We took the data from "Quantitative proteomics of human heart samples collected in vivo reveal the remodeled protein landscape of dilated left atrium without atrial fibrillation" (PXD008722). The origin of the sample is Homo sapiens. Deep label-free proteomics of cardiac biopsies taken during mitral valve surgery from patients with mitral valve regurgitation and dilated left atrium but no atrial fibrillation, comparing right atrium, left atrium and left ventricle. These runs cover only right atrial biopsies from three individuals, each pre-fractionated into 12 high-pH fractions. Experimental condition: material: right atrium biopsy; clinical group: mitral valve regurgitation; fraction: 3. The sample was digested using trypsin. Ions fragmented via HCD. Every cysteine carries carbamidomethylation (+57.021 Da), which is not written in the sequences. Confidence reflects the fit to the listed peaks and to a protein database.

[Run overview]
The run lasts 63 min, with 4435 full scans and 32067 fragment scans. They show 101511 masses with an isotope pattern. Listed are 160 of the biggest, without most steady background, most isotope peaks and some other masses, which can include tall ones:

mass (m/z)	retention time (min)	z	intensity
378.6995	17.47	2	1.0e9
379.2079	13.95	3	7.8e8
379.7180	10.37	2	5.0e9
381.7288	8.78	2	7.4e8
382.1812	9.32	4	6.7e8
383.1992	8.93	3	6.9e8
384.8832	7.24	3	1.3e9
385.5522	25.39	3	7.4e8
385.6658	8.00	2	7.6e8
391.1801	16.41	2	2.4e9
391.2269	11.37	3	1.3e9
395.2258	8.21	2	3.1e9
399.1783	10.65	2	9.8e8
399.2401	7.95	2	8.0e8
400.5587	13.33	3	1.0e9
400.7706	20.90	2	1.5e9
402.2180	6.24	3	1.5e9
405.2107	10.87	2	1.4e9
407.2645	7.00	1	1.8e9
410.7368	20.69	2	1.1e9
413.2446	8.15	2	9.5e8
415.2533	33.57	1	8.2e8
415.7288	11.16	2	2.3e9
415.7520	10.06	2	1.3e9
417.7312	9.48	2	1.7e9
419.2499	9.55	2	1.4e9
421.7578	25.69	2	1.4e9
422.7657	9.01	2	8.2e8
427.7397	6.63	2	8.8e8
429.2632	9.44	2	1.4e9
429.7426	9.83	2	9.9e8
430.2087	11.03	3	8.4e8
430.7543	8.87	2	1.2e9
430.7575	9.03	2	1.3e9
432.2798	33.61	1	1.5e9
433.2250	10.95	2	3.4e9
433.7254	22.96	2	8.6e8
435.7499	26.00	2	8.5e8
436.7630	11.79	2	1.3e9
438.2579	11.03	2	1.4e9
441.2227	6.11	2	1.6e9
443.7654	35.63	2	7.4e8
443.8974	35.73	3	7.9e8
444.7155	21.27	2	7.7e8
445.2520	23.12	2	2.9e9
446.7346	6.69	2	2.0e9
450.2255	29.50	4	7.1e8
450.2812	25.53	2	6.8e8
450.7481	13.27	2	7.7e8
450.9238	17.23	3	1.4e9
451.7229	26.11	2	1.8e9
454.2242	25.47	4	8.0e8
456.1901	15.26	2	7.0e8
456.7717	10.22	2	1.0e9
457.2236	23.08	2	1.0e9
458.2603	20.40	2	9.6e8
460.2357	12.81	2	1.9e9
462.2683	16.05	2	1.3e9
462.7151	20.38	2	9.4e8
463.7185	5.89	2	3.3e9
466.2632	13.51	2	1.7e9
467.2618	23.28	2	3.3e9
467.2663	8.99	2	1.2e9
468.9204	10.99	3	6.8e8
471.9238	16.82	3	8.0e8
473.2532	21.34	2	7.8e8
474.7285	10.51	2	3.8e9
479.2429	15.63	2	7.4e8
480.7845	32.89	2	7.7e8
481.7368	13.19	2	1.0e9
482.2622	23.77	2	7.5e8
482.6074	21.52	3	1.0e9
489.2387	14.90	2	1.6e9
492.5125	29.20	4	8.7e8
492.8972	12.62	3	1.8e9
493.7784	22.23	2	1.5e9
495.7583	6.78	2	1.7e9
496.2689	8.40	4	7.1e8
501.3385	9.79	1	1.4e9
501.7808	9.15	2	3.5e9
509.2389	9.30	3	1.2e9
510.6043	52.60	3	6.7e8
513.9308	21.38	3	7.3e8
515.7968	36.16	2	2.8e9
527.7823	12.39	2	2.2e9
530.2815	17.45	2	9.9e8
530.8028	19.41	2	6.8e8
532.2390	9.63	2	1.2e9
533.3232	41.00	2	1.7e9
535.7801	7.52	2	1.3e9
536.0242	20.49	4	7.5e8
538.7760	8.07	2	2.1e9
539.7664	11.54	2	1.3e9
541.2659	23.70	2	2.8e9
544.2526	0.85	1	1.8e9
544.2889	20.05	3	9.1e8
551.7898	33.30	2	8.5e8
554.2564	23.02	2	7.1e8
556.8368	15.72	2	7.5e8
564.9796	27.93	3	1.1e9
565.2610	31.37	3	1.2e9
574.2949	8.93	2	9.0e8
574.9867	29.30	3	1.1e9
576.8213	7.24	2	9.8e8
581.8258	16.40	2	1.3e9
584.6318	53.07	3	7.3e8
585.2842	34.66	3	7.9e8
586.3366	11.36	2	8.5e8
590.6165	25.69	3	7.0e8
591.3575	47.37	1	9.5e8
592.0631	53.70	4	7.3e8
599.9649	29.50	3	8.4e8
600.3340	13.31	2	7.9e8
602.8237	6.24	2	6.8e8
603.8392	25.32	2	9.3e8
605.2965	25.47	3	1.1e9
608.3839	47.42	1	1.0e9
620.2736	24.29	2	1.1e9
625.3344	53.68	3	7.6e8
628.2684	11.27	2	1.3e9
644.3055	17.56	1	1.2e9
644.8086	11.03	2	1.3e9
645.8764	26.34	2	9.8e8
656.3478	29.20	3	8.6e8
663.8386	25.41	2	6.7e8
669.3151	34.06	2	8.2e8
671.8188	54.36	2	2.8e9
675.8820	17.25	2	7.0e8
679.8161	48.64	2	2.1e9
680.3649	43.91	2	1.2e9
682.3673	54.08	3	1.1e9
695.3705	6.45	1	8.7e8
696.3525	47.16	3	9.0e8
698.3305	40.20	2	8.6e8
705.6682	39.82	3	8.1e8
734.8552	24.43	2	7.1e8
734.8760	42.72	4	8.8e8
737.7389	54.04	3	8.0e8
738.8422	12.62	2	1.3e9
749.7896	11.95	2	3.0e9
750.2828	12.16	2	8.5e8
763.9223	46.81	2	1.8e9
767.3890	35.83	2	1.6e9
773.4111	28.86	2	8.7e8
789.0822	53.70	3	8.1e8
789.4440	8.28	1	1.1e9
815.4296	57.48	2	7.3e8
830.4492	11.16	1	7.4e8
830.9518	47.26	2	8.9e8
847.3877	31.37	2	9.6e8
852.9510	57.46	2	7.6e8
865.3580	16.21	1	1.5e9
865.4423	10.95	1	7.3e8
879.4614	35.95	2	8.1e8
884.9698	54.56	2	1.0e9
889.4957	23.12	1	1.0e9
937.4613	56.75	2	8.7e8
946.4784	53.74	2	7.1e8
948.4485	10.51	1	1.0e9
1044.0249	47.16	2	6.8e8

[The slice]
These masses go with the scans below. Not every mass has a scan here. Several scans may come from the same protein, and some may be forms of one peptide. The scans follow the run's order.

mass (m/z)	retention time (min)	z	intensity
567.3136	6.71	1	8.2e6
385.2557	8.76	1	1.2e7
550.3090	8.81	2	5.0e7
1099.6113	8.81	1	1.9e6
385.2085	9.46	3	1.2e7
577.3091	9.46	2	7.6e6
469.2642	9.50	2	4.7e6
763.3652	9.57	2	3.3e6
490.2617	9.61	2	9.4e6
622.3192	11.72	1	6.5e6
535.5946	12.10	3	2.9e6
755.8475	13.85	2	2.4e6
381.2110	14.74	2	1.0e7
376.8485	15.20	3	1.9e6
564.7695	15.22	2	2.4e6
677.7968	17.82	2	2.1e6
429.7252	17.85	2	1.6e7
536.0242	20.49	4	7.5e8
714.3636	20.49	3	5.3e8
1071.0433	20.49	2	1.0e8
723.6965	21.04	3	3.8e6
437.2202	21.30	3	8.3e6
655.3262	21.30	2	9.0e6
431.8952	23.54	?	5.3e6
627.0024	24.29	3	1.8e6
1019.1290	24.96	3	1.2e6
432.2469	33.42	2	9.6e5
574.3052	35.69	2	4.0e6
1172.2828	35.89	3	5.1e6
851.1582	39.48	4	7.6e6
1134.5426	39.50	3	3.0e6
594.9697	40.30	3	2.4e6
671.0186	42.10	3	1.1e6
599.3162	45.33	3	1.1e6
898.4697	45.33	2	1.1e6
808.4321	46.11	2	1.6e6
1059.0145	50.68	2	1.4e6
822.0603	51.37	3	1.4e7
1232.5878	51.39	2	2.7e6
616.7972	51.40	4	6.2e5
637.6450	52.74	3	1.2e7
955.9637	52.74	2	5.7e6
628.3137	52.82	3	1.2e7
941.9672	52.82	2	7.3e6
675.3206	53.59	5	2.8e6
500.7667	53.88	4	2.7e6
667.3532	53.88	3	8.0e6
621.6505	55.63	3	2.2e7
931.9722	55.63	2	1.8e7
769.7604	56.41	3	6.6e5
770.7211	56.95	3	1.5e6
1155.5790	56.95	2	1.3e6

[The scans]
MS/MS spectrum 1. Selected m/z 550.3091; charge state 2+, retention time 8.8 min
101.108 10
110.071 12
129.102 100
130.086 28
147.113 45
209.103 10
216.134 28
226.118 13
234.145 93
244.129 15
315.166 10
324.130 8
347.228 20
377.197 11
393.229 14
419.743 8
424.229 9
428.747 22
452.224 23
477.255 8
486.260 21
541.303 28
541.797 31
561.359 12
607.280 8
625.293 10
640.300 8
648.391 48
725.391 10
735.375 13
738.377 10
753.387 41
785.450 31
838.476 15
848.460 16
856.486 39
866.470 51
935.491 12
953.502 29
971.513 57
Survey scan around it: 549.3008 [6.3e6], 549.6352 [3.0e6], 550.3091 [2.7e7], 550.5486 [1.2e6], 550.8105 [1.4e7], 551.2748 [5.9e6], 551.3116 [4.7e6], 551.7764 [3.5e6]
Putative IDs:
* KDAHSTLLSK (confidence 0.99)
From: Protein NipSnap homolog 1 (NIPSNAP1, Q9BPW8)
Labelled peaks:
ion	m/z
a1	101.108
imm(H)	110.071
y1-H2O	129.102
y1-NH3	130.086
y1	147.113
AH internal	209.103
a2	216.134
b2-H2O	226.118
y2	234.145
b2	244.129
b3	315.166
DAH internal	324.130
y3	347.228
b7^2	377.197
y7^2	393.229
y8-H2O^2	419.743
a4	424.229
y8^2	428.747
b4	452.224
b9^2	477.255
y9^2	486.260
parent-H2O^2	541.303
parent-NH3^2	541.797
y5	561.359
b6	640.300
y6	648.391
a7	725.391
b7-H2O	735.375
b7	753.387
y7	785.450
y8-H2O	838.476
b8-H2O	848.460
y8	856.486
b8	866.470
b9-H2O	935.491
b9	953.502
y9	971.513

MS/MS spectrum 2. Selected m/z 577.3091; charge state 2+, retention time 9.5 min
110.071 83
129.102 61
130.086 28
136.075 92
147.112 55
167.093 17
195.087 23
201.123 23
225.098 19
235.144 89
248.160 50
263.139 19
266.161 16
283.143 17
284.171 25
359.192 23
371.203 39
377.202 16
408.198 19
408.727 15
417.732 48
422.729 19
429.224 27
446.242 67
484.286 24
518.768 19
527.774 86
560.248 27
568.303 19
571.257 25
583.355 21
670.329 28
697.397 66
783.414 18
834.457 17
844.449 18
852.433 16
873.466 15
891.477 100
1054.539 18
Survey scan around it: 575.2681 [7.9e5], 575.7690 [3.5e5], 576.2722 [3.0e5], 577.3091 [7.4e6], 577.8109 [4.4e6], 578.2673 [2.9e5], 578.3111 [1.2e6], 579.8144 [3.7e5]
Putative IDs:
* VYGHNVISHK (confidence 0.99)
From: Kelch-like protein 41 (KLHL41, O60662)
Labelled peaks:
ion	m/z
imm(H)	110.071
y1-H2O	129.102
y1-NH3	130.086
imm(Y)	136.075
y1	147.112
GH-CO internal	167.093
GH internal	195.087
IS internal	201.123
SH internal	225.098
a2	235.144
b2	263.139
y2-H2O	266.161
y2	284.171
y3	371.203
GHNV internal	408.198
y7-H2O^2	408.727
y7^2	417.732
y8^2	446.242
y4	484.286
y9-H2O^2	518.768
y9^2	527.774
parent-H2O^2	568.303
b5	571.257
y5	583.355
b6	670.329
y6	697.397
b7	783.414
y7	834.457
b8-H2O	852.433
y8-H2O	873.466
y8	891.477
y9	1054.539

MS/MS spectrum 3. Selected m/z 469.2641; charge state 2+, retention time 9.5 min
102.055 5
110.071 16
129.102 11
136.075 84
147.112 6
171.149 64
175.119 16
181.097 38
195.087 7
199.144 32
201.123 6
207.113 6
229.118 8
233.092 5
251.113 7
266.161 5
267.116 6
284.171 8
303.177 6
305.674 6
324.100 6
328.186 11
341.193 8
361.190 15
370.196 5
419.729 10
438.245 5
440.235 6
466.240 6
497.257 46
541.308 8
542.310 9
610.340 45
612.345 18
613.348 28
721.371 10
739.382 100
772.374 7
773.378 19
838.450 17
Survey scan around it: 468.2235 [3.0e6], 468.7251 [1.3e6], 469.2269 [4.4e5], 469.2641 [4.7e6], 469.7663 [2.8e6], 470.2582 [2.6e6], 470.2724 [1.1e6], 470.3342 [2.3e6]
Putative IDs:
* VVEIGHQR (confidence 0.99)
From: Microtubule-actin cross-linking factor 1, isoforms 1/2/3/4/5 (MACF1, Q9UPN3)
Labelled peaks:
ion	m/z
imm(E)	102.055
imm(H)	110.071
a2	171.149
y1	175.119
GH internal	195.087
b2	199.144
VE-CO internal	201.123
VE internal	229.118
y2	303.177
y5^2	305.674
b3	328.186
y6-H2O^2	361.190
y6^2	370.196
y7^2	419.729
y3	440.235
y4	497.257
y5	610.340
y6-H2O	721.371
y6	739.382
y7	838.450
Probable co-eluting peptide: YCASLGHK/2 at m/z 468.22, with y1 147.112, y2 284.171, b2 324.100, y3 341.193, y5 541.308, y6 612.345, y7 772.374

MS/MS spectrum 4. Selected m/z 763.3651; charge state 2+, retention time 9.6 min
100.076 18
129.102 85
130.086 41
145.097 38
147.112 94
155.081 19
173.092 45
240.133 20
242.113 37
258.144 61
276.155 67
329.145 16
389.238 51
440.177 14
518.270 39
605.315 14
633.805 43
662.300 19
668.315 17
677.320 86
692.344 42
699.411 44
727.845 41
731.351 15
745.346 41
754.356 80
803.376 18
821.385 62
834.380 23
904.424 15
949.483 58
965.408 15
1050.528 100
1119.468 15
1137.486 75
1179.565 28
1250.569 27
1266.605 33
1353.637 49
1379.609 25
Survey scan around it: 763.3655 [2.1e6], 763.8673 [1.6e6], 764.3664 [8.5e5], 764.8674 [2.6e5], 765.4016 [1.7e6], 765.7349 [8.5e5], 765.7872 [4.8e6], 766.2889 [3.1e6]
Putative IDs:
* ATSSETKESTDIEK (confidence 0.99)
From: Microtubule-actin cross-linking factor 1, isoforms 1/2/3/4/5 (MACF1, Q9UPN3)
Labelled peaks:
ion	m/z
y1-H2O	129.102
y1-NH3	130.086
a2	145.097
y1	147.112
b2-H2O	155.081
b2	173.092
b3-H2O	242.113
y2-H2O	258.144
y2	276.155
b4-H2O	329.145
y3	389.238
y5	605.315
y11^2	633.805
y12-H2O^2	668.315
y12^2	677.320
y6	692.344
y13^2	727.845
parent-H2O^2	754.356
y7-H2O	803.376
y7	821.385
b8	834.380
y8	949.483
y9	1050.528
b11-H2O	1119.468
b11	1137.486
y10	1179.565
b12	1250.569
y11	1266.605
y12	1353.637
b13	1379.609

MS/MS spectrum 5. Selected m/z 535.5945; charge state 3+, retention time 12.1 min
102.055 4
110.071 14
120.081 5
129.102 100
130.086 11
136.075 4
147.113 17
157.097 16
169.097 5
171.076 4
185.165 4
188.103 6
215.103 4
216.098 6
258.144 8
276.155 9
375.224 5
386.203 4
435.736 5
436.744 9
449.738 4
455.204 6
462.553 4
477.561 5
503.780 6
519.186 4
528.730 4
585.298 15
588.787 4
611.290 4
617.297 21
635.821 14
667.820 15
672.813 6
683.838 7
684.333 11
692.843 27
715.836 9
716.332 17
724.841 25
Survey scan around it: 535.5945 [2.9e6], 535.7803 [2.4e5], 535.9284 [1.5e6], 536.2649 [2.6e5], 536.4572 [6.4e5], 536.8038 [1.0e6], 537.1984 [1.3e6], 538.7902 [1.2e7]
Putative IDs:
* GVNTGGREPNTM(ox)VEK (confidence 0.99)
From: Transport and Golgi organization protein 1 homolog (MIA3, Q5JRA6)
Labelled peaks:
ion	m/z
imm(E)	102.055
a2	129.102
y1-NH3	130.086
y1	147.113
b2	157.097
NT-CO internal	188.103
NT internal	216.098
y2-H2O	258.144
y2	276.155
y3	375.224
y11-CH4SO^2	585.298
y10^2	588.787
y11^2	617.297
y12-CH4SO^2	635.821
y12^2	667.820
y13-CH4SO^2	692.843
y13-H2O^2	715.836
y13-NH3^2	716.332
y13^2	724.841

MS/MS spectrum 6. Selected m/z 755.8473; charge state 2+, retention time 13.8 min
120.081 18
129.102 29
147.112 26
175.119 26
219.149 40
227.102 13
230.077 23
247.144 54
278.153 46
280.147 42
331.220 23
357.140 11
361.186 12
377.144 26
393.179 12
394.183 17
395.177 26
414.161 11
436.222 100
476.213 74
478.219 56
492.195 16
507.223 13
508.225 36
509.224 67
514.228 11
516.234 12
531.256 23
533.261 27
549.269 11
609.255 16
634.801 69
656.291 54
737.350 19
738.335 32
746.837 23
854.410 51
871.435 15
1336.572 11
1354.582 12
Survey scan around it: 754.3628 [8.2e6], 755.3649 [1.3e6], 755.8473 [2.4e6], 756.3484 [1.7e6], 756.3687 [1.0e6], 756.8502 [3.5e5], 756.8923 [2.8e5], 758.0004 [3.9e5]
Putative IDs:
* (ac)-AEGGGPEPGEQERR (confidence 0.90)
From: UBX domain-containing protein 2B (UBXN2B, Q14CS0)
Labelled peaks:
ion	m/z
y1	175.119
y2	331.220
b4	357.140
b5	414.161
y7^2	436.222
y9^2	549.269
y12^2	634.801
parent-H2O^2	746.837
y7-NH3	854.410
y7	871.435
b13	1336.572

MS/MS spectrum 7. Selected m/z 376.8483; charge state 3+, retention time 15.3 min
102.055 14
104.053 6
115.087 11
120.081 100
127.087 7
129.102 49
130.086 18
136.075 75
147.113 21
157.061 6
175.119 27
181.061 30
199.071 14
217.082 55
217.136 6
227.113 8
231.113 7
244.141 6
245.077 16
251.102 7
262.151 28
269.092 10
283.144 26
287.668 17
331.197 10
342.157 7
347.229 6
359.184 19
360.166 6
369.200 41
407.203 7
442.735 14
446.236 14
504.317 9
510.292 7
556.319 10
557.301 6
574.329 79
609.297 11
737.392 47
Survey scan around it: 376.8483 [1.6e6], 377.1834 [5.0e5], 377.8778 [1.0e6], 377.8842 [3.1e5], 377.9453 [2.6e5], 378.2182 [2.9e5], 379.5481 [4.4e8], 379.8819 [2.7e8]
Putative IDs:
* DEFYSRPSK (confidence 0.99)
From: Transport and Golgi organization protein 2 homolog (TANGO2, Q6ICL3)
Labelled peaks:
ion	m/z
imm(E)	102.055
imm(F)	120.081
y1-H2O	129.102
y1-NH3	130.086
imm(Y)	136.075
y1	147.113
a2	217.082
SR internal	244.141
b2	245.077
YS internal	251.102
y5^2	287.668
y3	331.197
y6^2	369.200
YSR internal	407.203
y7^2	442.735
y5-H2O	556.319
y5-NH3	557.301
y5	574.329
y6	737.392

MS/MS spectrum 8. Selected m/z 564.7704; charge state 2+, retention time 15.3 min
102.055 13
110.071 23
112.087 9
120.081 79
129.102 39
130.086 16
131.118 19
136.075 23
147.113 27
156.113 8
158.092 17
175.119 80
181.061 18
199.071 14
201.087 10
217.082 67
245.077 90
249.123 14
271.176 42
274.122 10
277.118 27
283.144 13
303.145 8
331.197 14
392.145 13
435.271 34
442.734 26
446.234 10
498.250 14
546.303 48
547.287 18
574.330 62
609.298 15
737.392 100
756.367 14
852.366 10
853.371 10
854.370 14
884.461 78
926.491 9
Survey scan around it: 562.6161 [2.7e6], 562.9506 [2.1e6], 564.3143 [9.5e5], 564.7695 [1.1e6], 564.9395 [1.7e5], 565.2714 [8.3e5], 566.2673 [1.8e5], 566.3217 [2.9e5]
Same neutral mass as scan 7, in a different charge state and at about the same time. Recurring here: that scan's b2, y1, y3, y5, y6 and y7^2.
Putative IDs:
* DEFYSRPSK (confidence 0.99)
From: Transport and Golgi organization protein 2 homolog (TANGO2, Q6ICL3)
Labelled peaks:
ion	m/z
imm(E)	102.055
imm(R-NH3)	112.087
imm(F)	120.081
y1-H2O	129.102
y1-NH3	130.086
imm(Y)	136.075
y1	147.113
a2	217.082
b2	245.077
EF-CO internal	249.123
EF internal	277.118
y3	331.197
b3	392.145
y7^2	442.734
y8-H2O^2	498.250
y5	574.330
y6	737.392
y7	884.461

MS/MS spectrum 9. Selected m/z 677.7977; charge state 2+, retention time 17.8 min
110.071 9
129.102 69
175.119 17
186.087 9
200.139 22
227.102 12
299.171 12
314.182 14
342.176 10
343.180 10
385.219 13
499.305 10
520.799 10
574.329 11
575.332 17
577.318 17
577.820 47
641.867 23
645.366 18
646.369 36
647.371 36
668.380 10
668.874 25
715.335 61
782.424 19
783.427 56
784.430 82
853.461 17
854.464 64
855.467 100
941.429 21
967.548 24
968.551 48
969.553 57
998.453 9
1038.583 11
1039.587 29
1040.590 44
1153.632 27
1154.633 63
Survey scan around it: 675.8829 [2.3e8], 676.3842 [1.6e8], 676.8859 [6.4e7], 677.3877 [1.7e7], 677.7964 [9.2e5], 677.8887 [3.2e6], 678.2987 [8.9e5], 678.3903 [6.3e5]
Putative IDs:
* (ac)-AEGGGPEPGEQER (confidence 0.90)
From: UBX domain-containing protein 2B (UBXN2B, Q14CS0)
Labelled peaks:
ion	m/z
y1	175.119
y6	715.335
y8	941.429
y9	998.453

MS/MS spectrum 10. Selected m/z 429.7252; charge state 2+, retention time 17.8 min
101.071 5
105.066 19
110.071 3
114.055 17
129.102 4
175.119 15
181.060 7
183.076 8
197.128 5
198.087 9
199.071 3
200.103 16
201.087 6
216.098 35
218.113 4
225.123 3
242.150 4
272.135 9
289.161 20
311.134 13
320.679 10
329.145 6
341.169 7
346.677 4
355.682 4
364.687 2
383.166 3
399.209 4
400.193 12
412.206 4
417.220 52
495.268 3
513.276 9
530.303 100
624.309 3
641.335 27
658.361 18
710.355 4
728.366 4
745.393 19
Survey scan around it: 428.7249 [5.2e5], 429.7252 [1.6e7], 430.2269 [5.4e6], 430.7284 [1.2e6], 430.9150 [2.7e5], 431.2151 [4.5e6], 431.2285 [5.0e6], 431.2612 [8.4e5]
Putative IDs:
* (ac)-ASQLQNR (confidence 0.99)
From: (3R)-3-hydroxyacyl-CoA dehydrogenase (HSD17B8, Q92506)
Labelled peaks:
ion	m/z
imm(Q)	101.071
b1	114.055
y1	175.119
b2-H2O	183.076
SQ-H2O internal	198.087
b2	201.087
SQ internal	216.098
QL internal	242.150
y2-NH3	272.135
y2	289.161
b3-H2O	311.134
b3	329.145
y6-NH3^2	364.687
y3-H2O	399.209
y3-NH3	400.193
y3	417.220
y4-NH3	513.276
y4	530.303
y5-NH3	641.335
y5	658.361
y6-NH3	728.366
y6	745.393

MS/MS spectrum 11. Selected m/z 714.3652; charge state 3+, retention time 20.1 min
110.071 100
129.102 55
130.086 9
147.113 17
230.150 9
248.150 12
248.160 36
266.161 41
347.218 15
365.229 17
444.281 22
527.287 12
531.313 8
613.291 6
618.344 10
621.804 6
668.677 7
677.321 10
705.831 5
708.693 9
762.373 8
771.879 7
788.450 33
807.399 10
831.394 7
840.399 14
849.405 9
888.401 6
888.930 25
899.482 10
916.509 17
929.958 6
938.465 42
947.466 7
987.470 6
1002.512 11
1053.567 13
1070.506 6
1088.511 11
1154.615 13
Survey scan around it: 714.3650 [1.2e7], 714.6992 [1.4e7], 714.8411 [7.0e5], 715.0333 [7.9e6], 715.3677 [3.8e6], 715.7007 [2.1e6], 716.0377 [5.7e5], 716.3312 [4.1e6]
Putative IDs:
* HKVYACEVTHQGLSSPVTK (confidence 0.99)
From: Immunoglobulin kappa light chain (P0DOX7) (or a close relative)
Labelled peaks:
ion	m/z
imm(H)	110.071
y1-H2O	129.102
y1-NH3	130.086
y1	147.113
y2-H2O	230.150
b2-H2O	248.150
y2	248.160
b2	266.161
b3-H2O	347.218
b3	365.229
y4	444.281
y10^2	527.287
y5	531.313
b10^2	613.291
y6	618.344
y18^3	668.677
b11^2	677.321
b12^2	705.831
parent-NH3^3	708.693
b13^2	762.373
y14^2	771.879
y8	788.450
y15^2	807.399
b15-H2O^2	840.399
b15^2	849.405
b7	888.401
y16^2	888.930
y9-NH3	899.482
y9	916.509
y17-NH3^2	929.958
y17^2	938.465
b17^2	947.466
b8	987.470
y18^2	1002.512
y10	1053.567
b9-H2O	1070.506
b9	1088.511
y11	1154.615

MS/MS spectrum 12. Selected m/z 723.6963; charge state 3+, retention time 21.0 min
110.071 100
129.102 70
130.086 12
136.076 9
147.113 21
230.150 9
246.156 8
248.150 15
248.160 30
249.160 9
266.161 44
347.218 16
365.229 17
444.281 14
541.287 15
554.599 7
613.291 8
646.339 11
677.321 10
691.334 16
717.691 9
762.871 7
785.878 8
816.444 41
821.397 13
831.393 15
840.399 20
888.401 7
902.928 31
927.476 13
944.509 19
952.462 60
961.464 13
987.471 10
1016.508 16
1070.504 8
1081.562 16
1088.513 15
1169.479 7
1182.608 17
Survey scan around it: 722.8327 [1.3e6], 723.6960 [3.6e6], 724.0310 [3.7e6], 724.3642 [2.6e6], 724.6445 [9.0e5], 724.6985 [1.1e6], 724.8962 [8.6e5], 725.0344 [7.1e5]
Putative IDs:
* HKVYACEVTHQGLSS(fo)PVTK (confidence 0.45)
* HKVYACEVTHQGLS(fo)SPVTK (confidence 0.45)
From: Immunoglobulin kappa light chain (P0DOX7) (or a close relative)
Labelled peaks under the best match:
ion	m/z
imm(H)	110.071
y1-H2O	129.102
y1-NH3	130.086
imm(Y)	136.076
y1	147.113
y2-H2O	230.150
b2-H2O	248.150
y2	248.160
b2	266.161
b3-H2O	347.218
b3	365.229
y4	444.281
y10^2	541.287
b10^2	613.291
y6	646.339
b11^2	677.321
parent-H2O^3	717.691
y14^2	785.878
y8	816.444
y15^2	821.397
b7	888.401
y16^2	902.928
y9-NH3	927.476
y9	944.509
y17^2	952.462
b17^2	961.464
b8	987.471
y18^2	1016.508
b9-H2O	1070.504
y10	1081.562
b9	1088.513
y11	1182.608

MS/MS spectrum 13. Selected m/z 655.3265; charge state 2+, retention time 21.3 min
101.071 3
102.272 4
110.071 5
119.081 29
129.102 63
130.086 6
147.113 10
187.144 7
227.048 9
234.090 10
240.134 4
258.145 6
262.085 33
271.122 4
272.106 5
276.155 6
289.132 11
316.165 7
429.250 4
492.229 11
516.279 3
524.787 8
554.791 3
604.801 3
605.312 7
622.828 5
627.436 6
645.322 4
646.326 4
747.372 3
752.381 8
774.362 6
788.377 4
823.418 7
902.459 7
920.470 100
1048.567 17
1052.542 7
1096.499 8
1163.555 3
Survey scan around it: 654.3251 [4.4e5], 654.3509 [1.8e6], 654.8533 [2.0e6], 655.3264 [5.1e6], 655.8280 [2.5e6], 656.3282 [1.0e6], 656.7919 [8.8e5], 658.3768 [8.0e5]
Putative IDs:
* TCKPAFLSEEK (confidence 0.99)
From: Microtubule-actin cross-linking factor 1, isoforms 1/2/3/4/5 (MACF1, Q9UPN3)
Labelled peaks:
ion	m/z
y1-H2O	129.102
y1-NH3	130.086
y1	147.113
a2	234.090
y2-H2O	258.145
b2	262.085
b5-NH3^2	271.122
y2	276.155
CK internal	289.132
PAF internal	316.165
PAFL internal	429.250
y4	492.229
PAFLS internal	516.279
y9^2	524.787
y10^2	604.801
y5	605.312
PAFLSE internal	645.322
parent-H2O^2	646.326
y6	752.381
y7	823.418
y8-H2O	902.459
y8	920.470
y9	1048.567

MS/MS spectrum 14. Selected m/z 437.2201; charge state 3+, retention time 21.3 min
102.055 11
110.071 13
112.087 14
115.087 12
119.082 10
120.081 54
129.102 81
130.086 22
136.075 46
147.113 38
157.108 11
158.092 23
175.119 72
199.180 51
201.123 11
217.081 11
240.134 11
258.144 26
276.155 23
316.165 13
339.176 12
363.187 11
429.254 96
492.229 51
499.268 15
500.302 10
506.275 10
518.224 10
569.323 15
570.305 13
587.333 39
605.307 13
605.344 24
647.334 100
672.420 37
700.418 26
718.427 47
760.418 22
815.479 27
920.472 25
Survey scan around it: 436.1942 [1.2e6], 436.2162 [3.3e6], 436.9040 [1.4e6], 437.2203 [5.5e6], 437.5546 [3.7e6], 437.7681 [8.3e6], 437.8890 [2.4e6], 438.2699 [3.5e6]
Same neutral mass as scan 13, in a different charge state and at about the same time. Recurring here: that scan's y1, y2, y4 and y8.
Putative IDs:
* TCKPAFLSEEK (confidence 0.99)
From: Microtubule-actin cross-linking factor 1, isoforms 1/2/3/4/5 (MACF1, Q9UPN3)
Labelled peaks:
ion	m/z
imm(E)	102.055
imm(F)	120.081
y1-H2O	129.102
y1-NH3	130.086
y1	147.113
y2-H2O	258.144
y2	276.155
PAF internal	316.165
y4	492.229
y8	920.472

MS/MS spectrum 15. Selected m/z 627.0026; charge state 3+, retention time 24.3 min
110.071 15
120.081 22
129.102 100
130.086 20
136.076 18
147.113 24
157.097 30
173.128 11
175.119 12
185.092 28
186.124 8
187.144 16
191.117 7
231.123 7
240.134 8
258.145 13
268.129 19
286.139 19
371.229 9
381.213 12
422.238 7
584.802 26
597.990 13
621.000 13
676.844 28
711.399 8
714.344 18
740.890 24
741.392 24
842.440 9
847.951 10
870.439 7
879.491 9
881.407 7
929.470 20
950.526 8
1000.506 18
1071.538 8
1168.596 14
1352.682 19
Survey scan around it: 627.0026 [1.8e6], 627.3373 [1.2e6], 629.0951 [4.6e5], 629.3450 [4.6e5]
Putative IDs:
* SPTIKPSPAASKEYFQK (confidence 0.99)
From: Thioredoxin-dependent peroxide reductase, mitochondrial (PRDX3, P30048)
Labelled peaks:
ion	m/z
imm(F)	120.081
y1-H2O	129.102
y1-NH3	130.086
imm(Y)	136.076
y1	147.113
a2	157.097
b2	185.092
PAA internal	240.134
a3	258.145
b3-H2O	268.129
b3	286.139
b4-H2O	381.213
y3	422.238
y10^2	584.802
y16^3	597.990
parent-H2O^3	621.000
y12^2	676.844
b7	711.399
y5	714.344
y13^2	740.890
y13^2 M+1	741.392
y6	842.440
y15^2	847.951
b9	879.491
y7	929.470
b10	950.526
y8	1000.506
y9	1071.538
y10	1168.596
y12	1352.682

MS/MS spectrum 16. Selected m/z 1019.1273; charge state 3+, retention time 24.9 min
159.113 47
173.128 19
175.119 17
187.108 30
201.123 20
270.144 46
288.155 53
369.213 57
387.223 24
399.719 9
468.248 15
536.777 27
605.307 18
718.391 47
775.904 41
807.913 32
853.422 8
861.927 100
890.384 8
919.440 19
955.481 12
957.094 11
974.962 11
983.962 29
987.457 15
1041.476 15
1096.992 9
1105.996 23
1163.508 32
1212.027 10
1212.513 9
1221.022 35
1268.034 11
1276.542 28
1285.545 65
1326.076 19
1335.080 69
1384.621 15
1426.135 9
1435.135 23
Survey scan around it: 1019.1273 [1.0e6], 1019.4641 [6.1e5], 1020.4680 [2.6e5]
Putative IDs:
* SVTVVEDDEDEDGDDLLHHHHVSGSRR (confidence 0.99)
From: a variant or close relative of Prelamin-A/C (LMNA, P02545)
Labelled peaks:
ion	m/z
a2	159.113
VT-CO internal	173.128
y1	175.119
b2	187.108
VT internal	201.123
b3-H2O	270.144
b3	288.155
b4-H2O	369.213
b4	387.223
y7^2	399.719
y8^2	468.248
y9^2	536.777
y10^2	605.307
y12^2	718.391
y13^2	775.904
y15-NH3^2	853.422
y15^2	861.927
y16^2	919.440
y25^3	957.094
y17-H2O^2	974.962
y17^2	983.962
y18^2	1041.476
y19-H2O^2	1096.992
y19^2	1105.996
y20^2	1163.508
y21-H2O^2	1212.027
y21-NH3^2	1212.513
y21^2	1221.022
y22-H2O^2	1276.542
y22^2	1285.545
y23-H2O^2	1326.076
y23^2	1335.080
y24^2	1384.621
y25-H2O^2	1426.135
y25^2	1435.135

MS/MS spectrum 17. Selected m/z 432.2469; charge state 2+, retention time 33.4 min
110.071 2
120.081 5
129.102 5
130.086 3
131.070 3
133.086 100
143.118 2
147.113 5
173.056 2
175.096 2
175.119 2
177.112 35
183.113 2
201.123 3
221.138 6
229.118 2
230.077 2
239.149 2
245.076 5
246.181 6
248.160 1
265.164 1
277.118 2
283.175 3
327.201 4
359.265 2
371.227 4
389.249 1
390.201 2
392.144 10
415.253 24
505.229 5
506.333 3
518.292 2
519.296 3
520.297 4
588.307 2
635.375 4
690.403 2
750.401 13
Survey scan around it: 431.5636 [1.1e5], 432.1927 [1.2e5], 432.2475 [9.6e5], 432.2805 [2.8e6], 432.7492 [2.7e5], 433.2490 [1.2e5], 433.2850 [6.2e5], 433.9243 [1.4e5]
Putative IDs:
* LDEFLVK (confidence 0.85)
* IDEFIVK (confidence 0.15)
From: Microtubule-actin cross-linking factor 1, isoforms 1/2/3/4/5 (MACF1, Q9UPN3) (or a close relative)
Labelled peaks under the best match:
ion	m/z
imm(F)	120.081
y1-H2O	129.102
y1-NH3	130.086
y1	147.113
a2	201.123
b2	229.118
y2	246.181
y3	359.265
b4	505.229
y4	506.333
y5	635.375
y6	750.401

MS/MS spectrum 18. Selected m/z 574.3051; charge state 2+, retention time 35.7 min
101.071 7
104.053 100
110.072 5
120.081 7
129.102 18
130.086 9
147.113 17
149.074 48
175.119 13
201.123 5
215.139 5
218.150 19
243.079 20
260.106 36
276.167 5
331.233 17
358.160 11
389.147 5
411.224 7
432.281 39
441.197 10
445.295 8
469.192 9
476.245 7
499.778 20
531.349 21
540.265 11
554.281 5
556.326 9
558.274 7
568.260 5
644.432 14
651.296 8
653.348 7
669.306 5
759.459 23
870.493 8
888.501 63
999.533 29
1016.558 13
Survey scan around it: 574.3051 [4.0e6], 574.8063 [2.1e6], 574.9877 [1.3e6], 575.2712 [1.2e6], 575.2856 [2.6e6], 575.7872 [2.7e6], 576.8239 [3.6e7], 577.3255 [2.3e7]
Putative IDs:
* MQEDLVTLAK (confidence 0.99)
From: Voltage-dependent calcium channel subunit alpha-2/delta-1 (CACNA2D1, P54289)
Labelled peaks:
ion	m/z
imm(Q)	101.071
imm(M)	104.053
y1-H2O	129.102
y1-NH3	130.086
y1	147.113
y2-NH3	201.123
TL internal	215.139
y2	218.150
b2-NH3	243.079
b2	260.106
y3	331.233
EDL internal	358.160
b3	389.147
y4	432.281
y9-H2O^2	499.778
y5	531.349
y6	644.432
y7	759.459
y8-H2O	870.493
y8	888.501
y9-NH3	999.533
y9	1016.558

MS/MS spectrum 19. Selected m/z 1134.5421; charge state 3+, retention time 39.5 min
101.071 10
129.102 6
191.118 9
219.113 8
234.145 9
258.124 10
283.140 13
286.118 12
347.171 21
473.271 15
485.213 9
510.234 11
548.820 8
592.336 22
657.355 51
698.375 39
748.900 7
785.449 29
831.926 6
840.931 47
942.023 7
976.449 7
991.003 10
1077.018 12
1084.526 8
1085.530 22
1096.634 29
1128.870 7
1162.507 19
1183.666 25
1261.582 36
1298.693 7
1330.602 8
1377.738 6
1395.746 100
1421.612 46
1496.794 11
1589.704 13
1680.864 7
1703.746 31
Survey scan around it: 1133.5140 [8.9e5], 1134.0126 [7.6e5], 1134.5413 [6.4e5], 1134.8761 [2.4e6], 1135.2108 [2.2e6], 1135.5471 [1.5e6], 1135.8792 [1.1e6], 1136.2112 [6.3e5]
Putative IDs:
* AFQYVETHGEVCPANW(ox)TPDSPTIKPSPAASK (confidence 0.90)
From: Thioredoxin-dependent peroxide reductase, mitochondrial (PRDX3, P30048)
Labelled peaks:
ion	m/z
imm(Q)	101.071
y1-H2O	129.102
a2	191.118
b2	219.113
y2	234.145
PAN internal	283.140
b3	347.171
y5	473.271
PANW(ox) internal	485.213
b4	510.234
y11^2	548.820
y12^2	592.336
y7	657.355
y14^2	698.375
y15^2	748.900
y8	785.449
y16-H2O^2	840.931
b8	976.449
y19^2	991.003
y11	1096.634
parent-NH3^3	1128.870
b10	1162.507
y12	1183.666
b11	1261.582
y13	1298.693
y14-H2O	1377.738
y14	1395.746
b12	1421.612
y15	1496.794
b14	1589.704
y16-H2O	1680.864
b15	1703.746

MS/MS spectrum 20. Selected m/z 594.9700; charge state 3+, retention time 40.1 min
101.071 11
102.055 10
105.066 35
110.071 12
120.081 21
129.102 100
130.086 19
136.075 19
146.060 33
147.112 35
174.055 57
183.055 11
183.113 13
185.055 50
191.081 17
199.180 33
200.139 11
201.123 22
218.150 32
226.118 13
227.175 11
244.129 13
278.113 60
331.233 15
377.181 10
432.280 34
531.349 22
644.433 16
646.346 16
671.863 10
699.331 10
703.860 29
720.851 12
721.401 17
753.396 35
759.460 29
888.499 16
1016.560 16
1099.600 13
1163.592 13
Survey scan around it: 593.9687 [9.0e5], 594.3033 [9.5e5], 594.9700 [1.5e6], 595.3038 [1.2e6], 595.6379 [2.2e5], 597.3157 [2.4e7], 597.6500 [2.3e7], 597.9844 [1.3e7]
Relative to scan 18, this peptide measures about 635.29 Da heavier. The peaks in common include scan 18's y2, y3, y4, y5, y6, y7, y8 and y9.
Putative IDs:
* SW(kyn)VDKM(ox)QEDLVTLAK (confidence 0.90)
From: Voltage-dependent calcium channel subunit alpha-2/delta-1 (CACNA2D1, P54289)
Labelled peaks:
ion	m/z
imm(Q)	101.071
imm(E)	102.055
y1-H2O	129.102
y1-NH3	130.086
y1	147.112
y2-H2O	200.139
y2-NH3	201.123
y2	218.150
DK internal	244.129
b2	278.113
y3	331.233
b3	377.181
y4	432.280
y5	531.349
y6	644.433
y11^2	646.346
y12-CH4SO^2	671.863
y12^2	703.860
y13-CH4SO^2	721.401
y13^2	753.396
y7	759.460
y8	888.499
y9	1016.560
y10-CH4SO	1099.600
y10	1163.592

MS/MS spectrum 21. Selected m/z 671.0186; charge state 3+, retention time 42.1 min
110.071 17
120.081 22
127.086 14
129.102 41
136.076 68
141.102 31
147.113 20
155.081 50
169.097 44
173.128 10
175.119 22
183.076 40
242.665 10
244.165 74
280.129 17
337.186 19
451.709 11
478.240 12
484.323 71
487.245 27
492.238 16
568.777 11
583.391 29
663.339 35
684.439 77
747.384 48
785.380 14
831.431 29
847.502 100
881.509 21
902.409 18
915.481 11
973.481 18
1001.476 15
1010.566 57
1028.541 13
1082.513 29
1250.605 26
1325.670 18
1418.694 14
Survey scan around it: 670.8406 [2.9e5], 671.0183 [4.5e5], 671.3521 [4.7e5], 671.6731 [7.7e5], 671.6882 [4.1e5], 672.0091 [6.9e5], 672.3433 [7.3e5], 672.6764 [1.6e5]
Putative IDs:
* KRGW(ox)DENVYYTVPLVR (confidence 0.35)
* another sequence or form (confidence 0.65)
From: Protein NipSnap homolog 1 (NIPSNAP1, Q9BPW8), if the peptide is right
Labelled peaks:
ion	m/z
imm(Y)	136.076
y1	175.119
y4^2	242.665
b7^2	451.709
y4	484.323
b8-H2O^2	492.238
y5	583.391
y6	684.439
y7	847.502
b7	902.409
a8	973.481
b8	1001.476
y8	1010.566

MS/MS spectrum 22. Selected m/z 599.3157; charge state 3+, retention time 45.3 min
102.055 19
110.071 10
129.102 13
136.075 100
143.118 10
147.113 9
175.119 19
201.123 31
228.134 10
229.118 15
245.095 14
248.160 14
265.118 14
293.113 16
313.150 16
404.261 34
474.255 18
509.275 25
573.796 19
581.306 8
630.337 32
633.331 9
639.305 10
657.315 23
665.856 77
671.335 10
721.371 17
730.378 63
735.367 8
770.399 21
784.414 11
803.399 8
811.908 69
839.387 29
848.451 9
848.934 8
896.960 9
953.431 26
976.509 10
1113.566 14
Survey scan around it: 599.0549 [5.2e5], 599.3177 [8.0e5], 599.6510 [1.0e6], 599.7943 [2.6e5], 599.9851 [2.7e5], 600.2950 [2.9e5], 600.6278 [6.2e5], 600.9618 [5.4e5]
Putative IDs:
* VENLNIHQIFNPETK (confidence 0.99)
From: Microtubule-actin cross-linking factor 1, isoforms 1/2/3/4/5 (MACF1, Q9UPN3)
Labelled peaks:
ion	m/z
imm(E)	102.055
imm(H)	110.071
y1-H2O	129.102
y1	147.113
a2	201.123
b2	229.118
y2	248.160
y4	474.255
y6	735.367
y13^2	784.414
b7-NH3	803.399
y7	848.451
y14^2	848.934
y8	976.509
y9	1113.566

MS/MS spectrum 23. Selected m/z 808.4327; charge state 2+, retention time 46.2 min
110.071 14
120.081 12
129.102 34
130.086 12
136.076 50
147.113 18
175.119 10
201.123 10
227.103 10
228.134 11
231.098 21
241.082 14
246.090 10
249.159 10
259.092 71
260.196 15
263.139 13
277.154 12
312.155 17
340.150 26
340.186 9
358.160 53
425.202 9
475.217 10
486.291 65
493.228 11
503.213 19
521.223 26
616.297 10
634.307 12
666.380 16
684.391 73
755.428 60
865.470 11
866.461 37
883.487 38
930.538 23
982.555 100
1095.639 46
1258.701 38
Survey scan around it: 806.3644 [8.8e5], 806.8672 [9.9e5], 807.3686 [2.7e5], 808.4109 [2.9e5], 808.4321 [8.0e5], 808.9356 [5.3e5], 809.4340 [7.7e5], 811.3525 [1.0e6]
Putative IDs:
* EEVYIVQAPTPEIK (confidence 0.99)
From: Guanine nucleotide exchange factor DBS (MCF2L, O15068)
Labelled peaks:
ion	m/z
y1-H2O	129.102
y1-NH3	130.086
imm(Y)	136.076
y1	147.113
PE internal	227.103
VQ internal	228.134
a2	231.098
b2-H2O	241.082
YI-CO internal	249.159
b2	259.092
y2	260.196
VY internal	263.139
YI internal	277.154
b3-H2O	340.150
PEI internal	340.186
b3	358.160
PTPE internal	425.202
y4	486.291
a4	493.228
b4-H2O	503.213
b4	521.223
b5-H2O	616.297
b5	634.307
y6-H2O	666.380
y6	684.391
y7	755.428
y8-H2O	865.470
y8-NH3	866.461
y8	883.487
y9	982.555
y10	1095.639
y11	1258.701

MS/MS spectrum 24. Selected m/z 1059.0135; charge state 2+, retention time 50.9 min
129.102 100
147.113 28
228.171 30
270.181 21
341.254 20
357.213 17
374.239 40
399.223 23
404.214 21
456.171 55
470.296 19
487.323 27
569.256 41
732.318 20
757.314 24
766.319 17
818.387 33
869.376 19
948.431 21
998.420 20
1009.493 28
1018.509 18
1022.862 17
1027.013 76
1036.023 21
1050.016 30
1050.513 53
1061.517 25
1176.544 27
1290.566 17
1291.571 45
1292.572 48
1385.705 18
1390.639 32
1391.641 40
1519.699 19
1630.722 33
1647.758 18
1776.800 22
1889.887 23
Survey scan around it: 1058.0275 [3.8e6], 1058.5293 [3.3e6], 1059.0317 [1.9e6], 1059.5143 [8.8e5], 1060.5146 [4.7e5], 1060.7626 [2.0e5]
Putative IDs:
* TKLEQQVDDLEGS(fo)LEQEK (confidence 0.35)
* another sequence or form (confidence 0.65)
From: Myosin-4 (MYH4, Q9Y623) (or a close relative), if the peptide is right
Labelled peaks:
ion	m/z
y1-H2O	129.102
y1	147.113
y3	404.214
y7	818.387
parent-H2O^2	1050.016
parent-NH3^2	1050.513
y11	1290.566

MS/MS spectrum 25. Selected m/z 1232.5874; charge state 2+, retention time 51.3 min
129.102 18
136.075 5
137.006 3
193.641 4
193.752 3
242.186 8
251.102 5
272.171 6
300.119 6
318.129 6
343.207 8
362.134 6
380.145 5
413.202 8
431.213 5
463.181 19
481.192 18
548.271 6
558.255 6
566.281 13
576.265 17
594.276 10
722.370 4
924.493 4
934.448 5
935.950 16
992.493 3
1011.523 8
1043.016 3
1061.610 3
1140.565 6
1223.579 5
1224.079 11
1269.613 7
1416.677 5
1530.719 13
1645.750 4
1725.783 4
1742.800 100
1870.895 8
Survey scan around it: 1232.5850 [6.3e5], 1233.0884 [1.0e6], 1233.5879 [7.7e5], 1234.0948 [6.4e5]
Putative IDs:
* YSETLKPDNFEESGYTFIAPR (confidence 0.99)
From: Voltage-dependent calcium channel subunit alpha-2/delta-1 (CACNA2D1, P54289)
Labelled peaks:
ion	m/z
imm(Y)	136.075
LK internal	242.186
b2	251.102
y2	272.171
SET-H2O internal	300.119
SET internal	318.129
y3	343.207
b3-H2O	362.134
b3	380.145
SETL internal	431.213
b4-H2O	463.181
b4	481.192
a5	566.281
b5-H2O	576.265
b5	594.276
b6	722.370
y8	924.493
b8	934.448
y16^2	935.950
y17^2	992.493
y9	1011.523
y18^2	1043.016
y10	1140.565
parent-H2O^2	1223.579
parent-NH3^2	1224.079
y11	1269.613
y12	1416.677
y13	1530.719
y14	1645.750
y15-NH3	1725.783
y15	1742.800
y16	1870.895

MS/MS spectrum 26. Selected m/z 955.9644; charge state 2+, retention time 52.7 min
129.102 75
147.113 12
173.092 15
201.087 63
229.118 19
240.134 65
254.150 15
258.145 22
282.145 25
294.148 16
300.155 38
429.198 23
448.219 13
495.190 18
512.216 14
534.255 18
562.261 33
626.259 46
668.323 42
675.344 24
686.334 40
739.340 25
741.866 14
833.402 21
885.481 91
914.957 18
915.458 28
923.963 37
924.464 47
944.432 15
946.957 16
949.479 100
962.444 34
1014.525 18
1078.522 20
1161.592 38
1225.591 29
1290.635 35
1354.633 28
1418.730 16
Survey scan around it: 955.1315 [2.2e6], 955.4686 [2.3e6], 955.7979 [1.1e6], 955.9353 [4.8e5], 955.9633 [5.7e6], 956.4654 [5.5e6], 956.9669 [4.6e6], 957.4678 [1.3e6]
Putative IDs:
* EAVEKEFEPLLNW(diox)M(ox)K (confidence 0.90)
From: Endoplasmin (HSP90B1, P14625)
Labelled peaks:
ion	m/z
y1-H2O	129.102
y1	147.113
a2	173.092
b2	201.087
VE internal	229.118
EK-H2O internal	240.134
EK internal	258.145
b3-H2O	282.145
y2	294.148
b3	300.155
b4	429.198
y3-CH4SO	448.219
y3-NH3	495.190
y3	512.216
EKEF internal	534.255
y4-CH4SO	562.261
y4	626.259
b6-H2O	668.323
y5-CH4SO	675.344
b6	686.334
y5	739.340
y11^2	741.866
b7	833.402
y7-CH4SO	885.481
parent-CH4SO^2	923.963
parent-CH4SO^2 M+1	924.464
b8-H2O	944.432
parent-H2O^2	946.957
y7	949.479
b8	962.444
y8-CH4SO	1014.525
y8	1078.522
y9-CH4SO	1161.592
y9	1225.591
y10-CH4SO	1290.635
y10	1354.633
y11-CH4SO	1418.730

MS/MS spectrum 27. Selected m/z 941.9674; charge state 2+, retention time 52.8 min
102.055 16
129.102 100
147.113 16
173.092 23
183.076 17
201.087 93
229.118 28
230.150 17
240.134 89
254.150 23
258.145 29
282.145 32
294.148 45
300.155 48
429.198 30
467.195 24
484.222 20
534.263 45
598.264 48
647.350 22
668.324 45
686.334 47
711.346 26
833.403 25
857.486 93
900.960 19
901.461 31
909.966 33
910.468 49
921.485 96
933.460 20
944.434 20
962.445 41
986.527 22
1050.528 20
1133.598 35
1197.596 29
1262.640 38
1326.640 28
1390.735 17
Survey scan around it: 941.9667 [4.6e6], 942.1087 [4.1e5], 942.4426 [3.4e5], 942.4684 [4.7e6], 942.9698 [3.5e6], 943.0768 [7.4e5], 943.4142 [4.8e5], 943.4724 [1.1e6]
Relative to scan 26, this peptide measures about 27.99 Da lighter. Recurring here: scan 26's b2, b3, b4, b6, b7, b8, y1 and y2. Moved by the same mass: that scan's y3 to 484.222, y4 to 598.264, y5 to 711.346, y7 to 921.485, y8 to 1050.528.
Putative IDs:
* EAVEKEFEPLLNW(kyn)M(ox)K (confidence 0.90)
From: Endoplasmin (HSP90B1, P14625)
Labelled peaks:
ion	m/z
a1	102.055
y1-H2O	129.102
y1	147.113
a2	173.092
b2-H2O	183.076
b2	201.087
VE internal	229.118
y2-CH4SO	230.150
EK-H2O internal	240.134
EK internal	258.145
b3-H2O	282.145
y2	294.148
b3	300.155
b4	429.198
y3-NH3	467.195
y3	484.222
y4-CH4SO	534.263
y4	598.264
y5-CH4SO	647.350
b6-H2O	668.324
b6	686.334
y5	711.346
b7	833.403
y7-CH4SO	857.486
parent-CH4SO^2	909.966
parent-CH4SO^2 M+1	910.468
y7	921.485
parent-NH3^2	933.460
b8-H2O	944.434
b8	962.445
y8-CH4SO	986.527
y8	1050.528
y9-CH4SO	1133.598
y9	1197.596
y10-CH4SO	1262.640
y10	1326.640
y11-CH4SO	1390.735

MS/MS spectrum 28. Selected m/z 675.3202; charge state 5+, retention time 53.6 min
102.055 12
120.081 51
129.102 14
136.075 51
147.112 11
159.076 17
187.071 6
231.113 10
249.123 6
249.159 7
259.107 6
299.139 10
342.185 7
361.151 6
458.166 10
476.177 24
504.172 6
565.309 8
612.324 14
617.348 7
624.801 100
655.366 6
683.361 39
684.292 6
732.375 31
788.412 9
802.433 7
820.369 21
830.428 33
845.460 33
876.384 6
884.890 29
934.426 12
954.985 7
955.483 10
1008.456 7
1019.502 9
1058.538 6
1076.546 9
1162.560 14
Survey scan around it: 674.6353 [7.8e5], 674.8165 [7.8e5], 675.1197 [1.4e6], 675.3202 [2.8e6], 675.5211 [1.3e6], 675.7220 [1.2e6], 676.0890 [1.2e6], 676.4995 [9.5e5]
Putative IDs:
* EFESCIQYYLENNWLQHEKAPTEEGKK isolated at M+2 (confidence 0.60)
* another sequence or form (confidence 0.40)
From: Small ribosomal subunit protein mS29 (DAP3, P51398), if the peptide is right
Labelled peaks:
ion	m/z
a1	102.055
imm(F)	120.081
y1-H2O	129.102
imm(Y)	136.075
y1	147.112
a2	249.123
b2-H2O	259.107
SCI internal	361.151
y7	788.412
y16^2	954.985
y16^2 M+1	955.483
y17^2	1019.502

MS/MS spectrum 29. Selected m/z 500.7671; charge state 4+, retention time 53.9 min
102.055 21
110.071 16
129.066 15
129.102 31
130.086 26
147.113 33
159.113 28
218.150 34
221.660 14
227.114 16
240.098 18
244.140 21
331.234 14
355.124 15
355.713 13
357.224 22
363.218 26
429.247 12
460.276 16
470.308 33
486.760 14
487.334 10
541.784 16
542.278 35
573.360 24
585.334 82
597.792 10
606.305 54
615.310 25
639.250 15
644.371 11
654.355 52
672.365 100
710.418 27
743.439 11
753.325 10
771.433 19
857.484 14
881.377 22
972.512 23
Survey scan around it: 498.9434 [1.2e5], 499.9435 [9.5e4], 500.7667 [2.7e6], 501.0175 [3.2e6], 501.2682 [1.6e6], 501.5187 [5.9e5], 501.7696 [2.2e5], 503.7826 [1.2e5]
Putative IDs:
* SRLLDSVEQDFHLEIAK (confidence 0.99)
From: Twinfilin-2 (TWF2, Q6IBS0)
Labelled peaks:
ion	m/z
imm(E)	102.055
imm(H)	110.071
y1-H2O	129.102
y1-NH3	130.086
y1	147.113
y2	218.150
b2-NH3	227.114
b2	244.140
y3	331.234
y6^2	355.713
b3	357.224
y7^2	429.247
y4	460.276
b4	470.308
y8^2	486.760
y9-H2O^2	541.784
y9-NH3^2	542.278
y5	573.360
b5	585.334
y10-H2O^2	606.305
y10^2	615.310
a6	644.371
b6-H2O	654.355
b6	672.365
y6	710.418
a7	743.439
b7	771.433
y7	857.484
y8	972.512

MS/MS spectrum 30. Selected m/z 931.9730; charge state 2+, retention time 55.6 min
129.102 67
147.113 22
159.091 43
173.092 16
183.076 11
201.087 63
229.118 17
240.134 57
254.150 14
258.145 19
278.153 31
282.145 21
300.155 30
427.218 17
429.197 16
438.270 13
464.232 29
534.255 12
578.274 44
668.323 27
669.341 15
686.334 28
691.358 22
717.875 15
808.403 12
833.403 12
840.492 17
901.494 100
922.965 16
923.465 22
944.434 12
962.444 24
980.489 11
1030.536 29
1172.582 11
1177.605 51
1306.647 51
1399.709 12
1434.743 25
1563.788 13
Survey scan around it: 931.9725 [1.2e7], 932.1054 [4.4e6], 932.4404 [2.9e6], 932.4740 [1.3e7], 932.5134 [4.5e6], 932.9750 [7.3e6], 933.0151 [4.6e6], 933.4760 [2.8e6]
Relative to scan 27, this peptide measures about 19.99 Da lighter. Shared peaks include that scan's b2, b3, b4, b6, b7, b8 and y1. Moved by the same mass: scan 27's y3 to 464.232, y4 to 578.274, y5 to 691.358, y7 to 901.494, y8 to 1030.536.
Putative IDs:
* EAVEKEFEPLLNWMK (confidence 0.99)
From: Endoplasmin (HSP90B1, P14625)
Labelled peaks:
ion	m/z
y1-H2O	129.102
y1	147.113
imm(W)	159.091
a2	173.092
b2-H2O	183.076
b2	201.087
VE internal	229.118
EK-H2O internal	240.134
EK internal	258.145
y2	278.153
b3-H2O	282.145
b3	300.155
b4	429.197
PLLN internal	438.270
y3	464.232
EKEF internal	534.255
y4	578.274
b6-H2O	668.323
b6	686.334
y5	691.358
y11^2	717.875
b7	833.403
y7	901.494
parent-H2O^2	922.965
parent-NH3^2	923.465
b8-H2O	944.434
b8	962.444
y8	1030.536
b10	1172.582
y9	1177.605
y10	1306.647
b12	1399.709
y11	1434.743
y12	1563.788

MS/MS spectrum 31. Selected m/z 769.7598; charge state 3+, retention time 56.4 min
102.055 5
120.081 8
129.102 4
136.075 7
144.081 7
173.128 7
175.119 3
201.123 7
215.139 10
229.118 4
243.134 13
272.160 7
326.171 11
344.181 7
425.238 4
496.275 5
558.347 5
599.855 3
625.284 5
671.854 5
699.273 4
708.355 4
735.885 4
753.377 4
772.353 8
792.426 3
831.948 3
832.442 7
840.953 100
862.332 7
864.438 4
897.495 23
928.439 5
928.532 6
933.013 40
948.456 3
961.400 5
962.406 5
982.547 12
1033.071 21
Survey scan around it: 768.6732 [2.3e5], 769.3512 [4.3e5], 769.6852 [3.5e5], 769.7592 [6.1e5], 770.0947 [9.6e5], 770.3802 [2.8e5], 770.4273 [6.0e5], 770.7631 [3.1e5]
Putative IDs:
* LETVALPLQGLEDLAADRINR (confidence 0.99)
From: Microtubule-actin cross-linking factor 1, isoforms 1/2/3/4/5 (MACF1, Q9UPN3)
Labelled peaks:
ion	m/z
imm(E)	102.055
TV-CO internal	173.128
y1	175.119
TV internal	201.123
a2	215.139
DL internal	229.118
b2	243.134
TVA internal	272.160
b3-H2O	326.171
b3	344.181
b4-H2O	425.238
b5-H2O	496.275
y4	558.347
y12^2	671.854
y13^2	735.885
y14^2	792.426
y15-H2O^2	831.948
y15-NH3^2	832.442
y15^2	840.953
y16^2	897.495
y8	928.532
y17^2	933.013
y18^2	982.547
y19^2	1033.071

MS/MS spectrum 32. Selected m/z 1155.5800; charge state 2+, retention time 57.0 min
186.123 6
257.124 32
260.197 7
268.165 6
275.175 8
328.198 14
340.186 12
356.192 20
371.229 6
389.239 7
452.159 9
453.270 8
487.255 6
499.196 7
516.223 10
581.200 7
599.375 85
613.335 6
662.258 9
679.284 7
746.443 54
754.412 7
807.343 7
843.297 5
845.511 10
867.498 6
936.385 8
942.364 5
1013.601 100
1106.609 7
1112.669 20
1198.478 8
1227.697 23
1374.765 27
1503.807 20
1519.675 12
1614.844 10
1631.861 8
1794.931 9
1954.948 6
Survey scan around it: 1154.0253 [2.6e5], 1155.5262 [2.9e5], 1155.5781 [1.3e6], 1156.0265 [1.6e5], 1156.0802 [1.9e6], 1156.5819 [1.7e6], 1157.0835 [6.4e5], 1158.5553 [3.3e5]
Putative IDs:
* AANVCYQEFDVPAVFPIELK (confidence 0.99)
From: SET domain-containing protein 9 (SETD9, Q8NE22)
Labelled peaks:
ion	m/z
b3	257.124
y2	260.197
VPA internal	268.165
a4	328.198
PIE internal	340.186
b4	356.192
y3-H2O	371.229
y3	389.239
CYQ internal	452.159
PIEL internal	453.270
FPIE internal	487.255
b5-NH3	499.196
b5	516.223
CYQE internal	581.200
y5	599.375
b6-NH3	662.258
b6	679.284
y6	746.443
b7	807.343
y7	845.511
b8	936.385
y9	1013.601
y10	1112.669
b10	1198.478
y11	1227.697
y12	1374.765
y13	1503.807
y14-NH3	1614.844
y14	1631.861
y15	1794.931
y16	1954.948

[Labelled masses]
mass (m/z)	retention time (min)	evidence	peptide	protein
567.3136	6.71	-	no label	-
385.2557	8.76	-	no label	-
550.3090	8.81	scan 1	KDAHSTLLSK	NIPSNAP1
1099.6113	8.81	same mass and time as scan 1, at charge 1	KDAHSTLLSK	NIPSNAP1
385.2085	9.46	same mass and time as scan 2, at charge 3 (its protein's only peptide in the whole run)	VYGHNVISHK	KLHL41 (rests on one peptide)
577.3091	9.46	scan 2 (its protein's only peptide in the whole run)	VYGHNVISHK	KLHL41 (rests on one peptide)
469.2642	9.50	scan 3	VVEIGHQR	MACF1
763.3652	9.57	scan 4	ATSSETKESTDIEK	MACF1
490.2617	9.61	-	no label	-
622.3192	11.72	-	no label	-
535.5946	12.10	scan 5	GVNTGGREPNTM(ox)VEK	MIA3
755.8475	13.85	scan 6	(ac)-AEGGGPEPGEQERR	UBXN2B
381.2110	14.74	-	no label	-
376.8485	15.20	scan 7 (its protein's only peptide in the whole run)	DEFYSRPSK	TANGO2 (rests on one peptide)
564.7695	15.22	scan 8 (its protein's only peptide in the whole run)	DEFYSRPSK	TANGO2 (rests on one peptide)
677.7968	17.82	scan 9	(ac)-AEGGGPEPGEQER	UBXN2B
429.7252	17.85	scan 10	(ac)-ASQLQNR	HSD17B8
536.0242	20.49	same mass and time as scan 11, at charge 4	HKVYACEVTHQGLSSPVTK	Immunoglobulin kappa light chain (P0DOX7) (or a close relative)
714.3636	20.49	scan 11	HKVYACEVTHQGLSSPVTK	Immunoglobulin kappa light chain (P0DOX7) (or a close relative)
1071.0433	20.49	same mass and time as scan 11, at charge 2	HKVYACEVTHQGLSSPVTK	Immunoglobulin kappa light chain (P0DOX7) (or a close relative)
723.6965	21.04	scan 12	HKVYACEVTHQGLSS(fo)PVTK (site uncertain)	Immunoglobulin kappa light chain (P0DOX7) (or a close relative)
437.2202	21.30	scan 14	TCKPAFLSEEK	MACF1
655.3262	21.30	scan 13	TCKPAFLSEEK	MACF1
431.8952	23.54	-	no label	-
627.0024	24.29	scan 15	SPTIKPSPAASKEYFQK	PRDX3
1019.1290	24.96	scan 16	SVTVVEDDEDEDGDDLLHHHHVSGSRR	a variant or close relative of LMNA
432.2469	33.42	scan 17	LDEFLVK	MACF1 (or a close relative)
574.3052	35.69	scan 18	MQEDLVTLAK	CACNA2D1
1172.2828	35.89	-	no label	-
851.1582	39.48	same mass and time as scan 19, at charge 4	AFQYVETHGEVCPANW(ox)TPDSPTIKPSPAASK	PRDX3
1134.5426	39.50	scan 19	AFQYVETHGEVCPANW(ox)TPDSPTIKPSPAASK	PRDX3
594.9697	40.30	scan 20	SW(kyn)VDKM(ox)QEDLVTLAK	CACNA2D1
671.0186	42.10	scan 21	KRGW(ox)DENVYYTVPLVR (only a guess)	NIPSNAP1, if the peptide is right
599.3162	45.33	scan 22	VENLNIHQIFNPETK	MACF1
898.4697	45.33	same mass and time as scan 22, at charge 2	VENLNIHQIFNPETK	MACF1
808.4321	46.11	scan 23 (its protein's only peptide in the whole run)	EEVYIVQAPTPEIK	MCF2L (rests on one peptide)
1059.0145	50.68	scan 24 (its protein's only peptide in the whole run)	TKLEQQVDDLEGS(fo)LEQEK (only a guess)	MYH4 (or a close relative), if the peptide is right (rests on one peptide)
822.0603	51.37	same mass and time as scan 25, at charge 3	YSETLKPDNFEESGYTFIAPR	CACNA2D1
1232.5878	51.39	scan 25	YSETLKPDNFEESGYTFIAPR	CACNA2D1
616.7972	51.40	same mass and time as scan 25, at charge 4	YSETLKPDNFEESGYTFIAPR	CACNA2D1
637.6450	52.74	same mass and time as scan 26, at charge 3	EAVEKEFEPLLNW(diox)M(ox)K	HSP90B1
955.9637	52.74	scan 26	EAVEKEFEPLLNW(diox)M(ox)K	HSP90B1
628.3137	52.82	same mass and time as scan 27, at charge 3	EAVEKEFEPLLNW(kyn)M(ox)K	HSP90B1
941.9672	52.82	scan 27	EAVEKEFEPLLNW(kyn)M(ox)K	HSP90B1
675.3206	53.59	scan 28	EFESCIQYYLENNWLQHEKAPTEEGKK isolated at M+2 (uncertain)	DAP3, if the peptide is right
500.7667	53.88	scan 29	SRLLDSVEQDFHLEIAK	TWF2
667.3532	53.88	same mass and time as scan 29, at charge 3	SRLLDSVEQDFHLEIAK	TWF2
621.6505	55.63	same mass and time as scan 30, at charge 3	EAVEKEFEPLLNWMK	HSP90B1
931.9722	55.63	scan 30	EAVEKEFEPLLNWMK	HSP90B1
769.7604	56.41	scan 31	LETVALPLQGLEDLAADRINR	MACF1
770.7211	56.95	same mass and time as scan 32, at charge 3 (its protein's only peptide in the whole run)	AANVCYQEFDVPAVFPIELK	SETD9 (rests on one peptide)
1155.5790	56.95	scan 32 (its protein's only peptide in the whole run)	AANVCYQEFDVPAVFPIELK	SETD9 (rests on one peptide)

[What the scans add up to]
- Scans 3, 4, 13, 14, 17, 22 and 31: 6 peptides of Microtubule-actin cross-linking factor 1, isoforms 1/2/3/4/5 (MACF1, Q9UPN3). These scans cover residues 1449-1462, 2010-2017, 2543-2557, 2993-3003, 4772-4792 and 7178-7184 of its 7388 residues. 1 of the peptides could also come from a close relative.
- Scans 6 and 9: 2 peptides of UBX domain-containing protein 2B (UBXN2B, Q14CS0). These scans cover residues 2-15 of its 331 residues.
- Scans 15 and 19: 2 peptides of Thioredoxin-dependent peroxide reductase, mitochondrial (PRDX3, P30048). These scans cover residues 218-253 of its 256 residues.
- Scans 18, 20 and 25: 3 peptides of Voltage-dependent calcium channel subunit alpha-2/delta-1 (CACNA2D1, P54289). These scans cover residues 35-49 and 644-664 of its 1103 residues.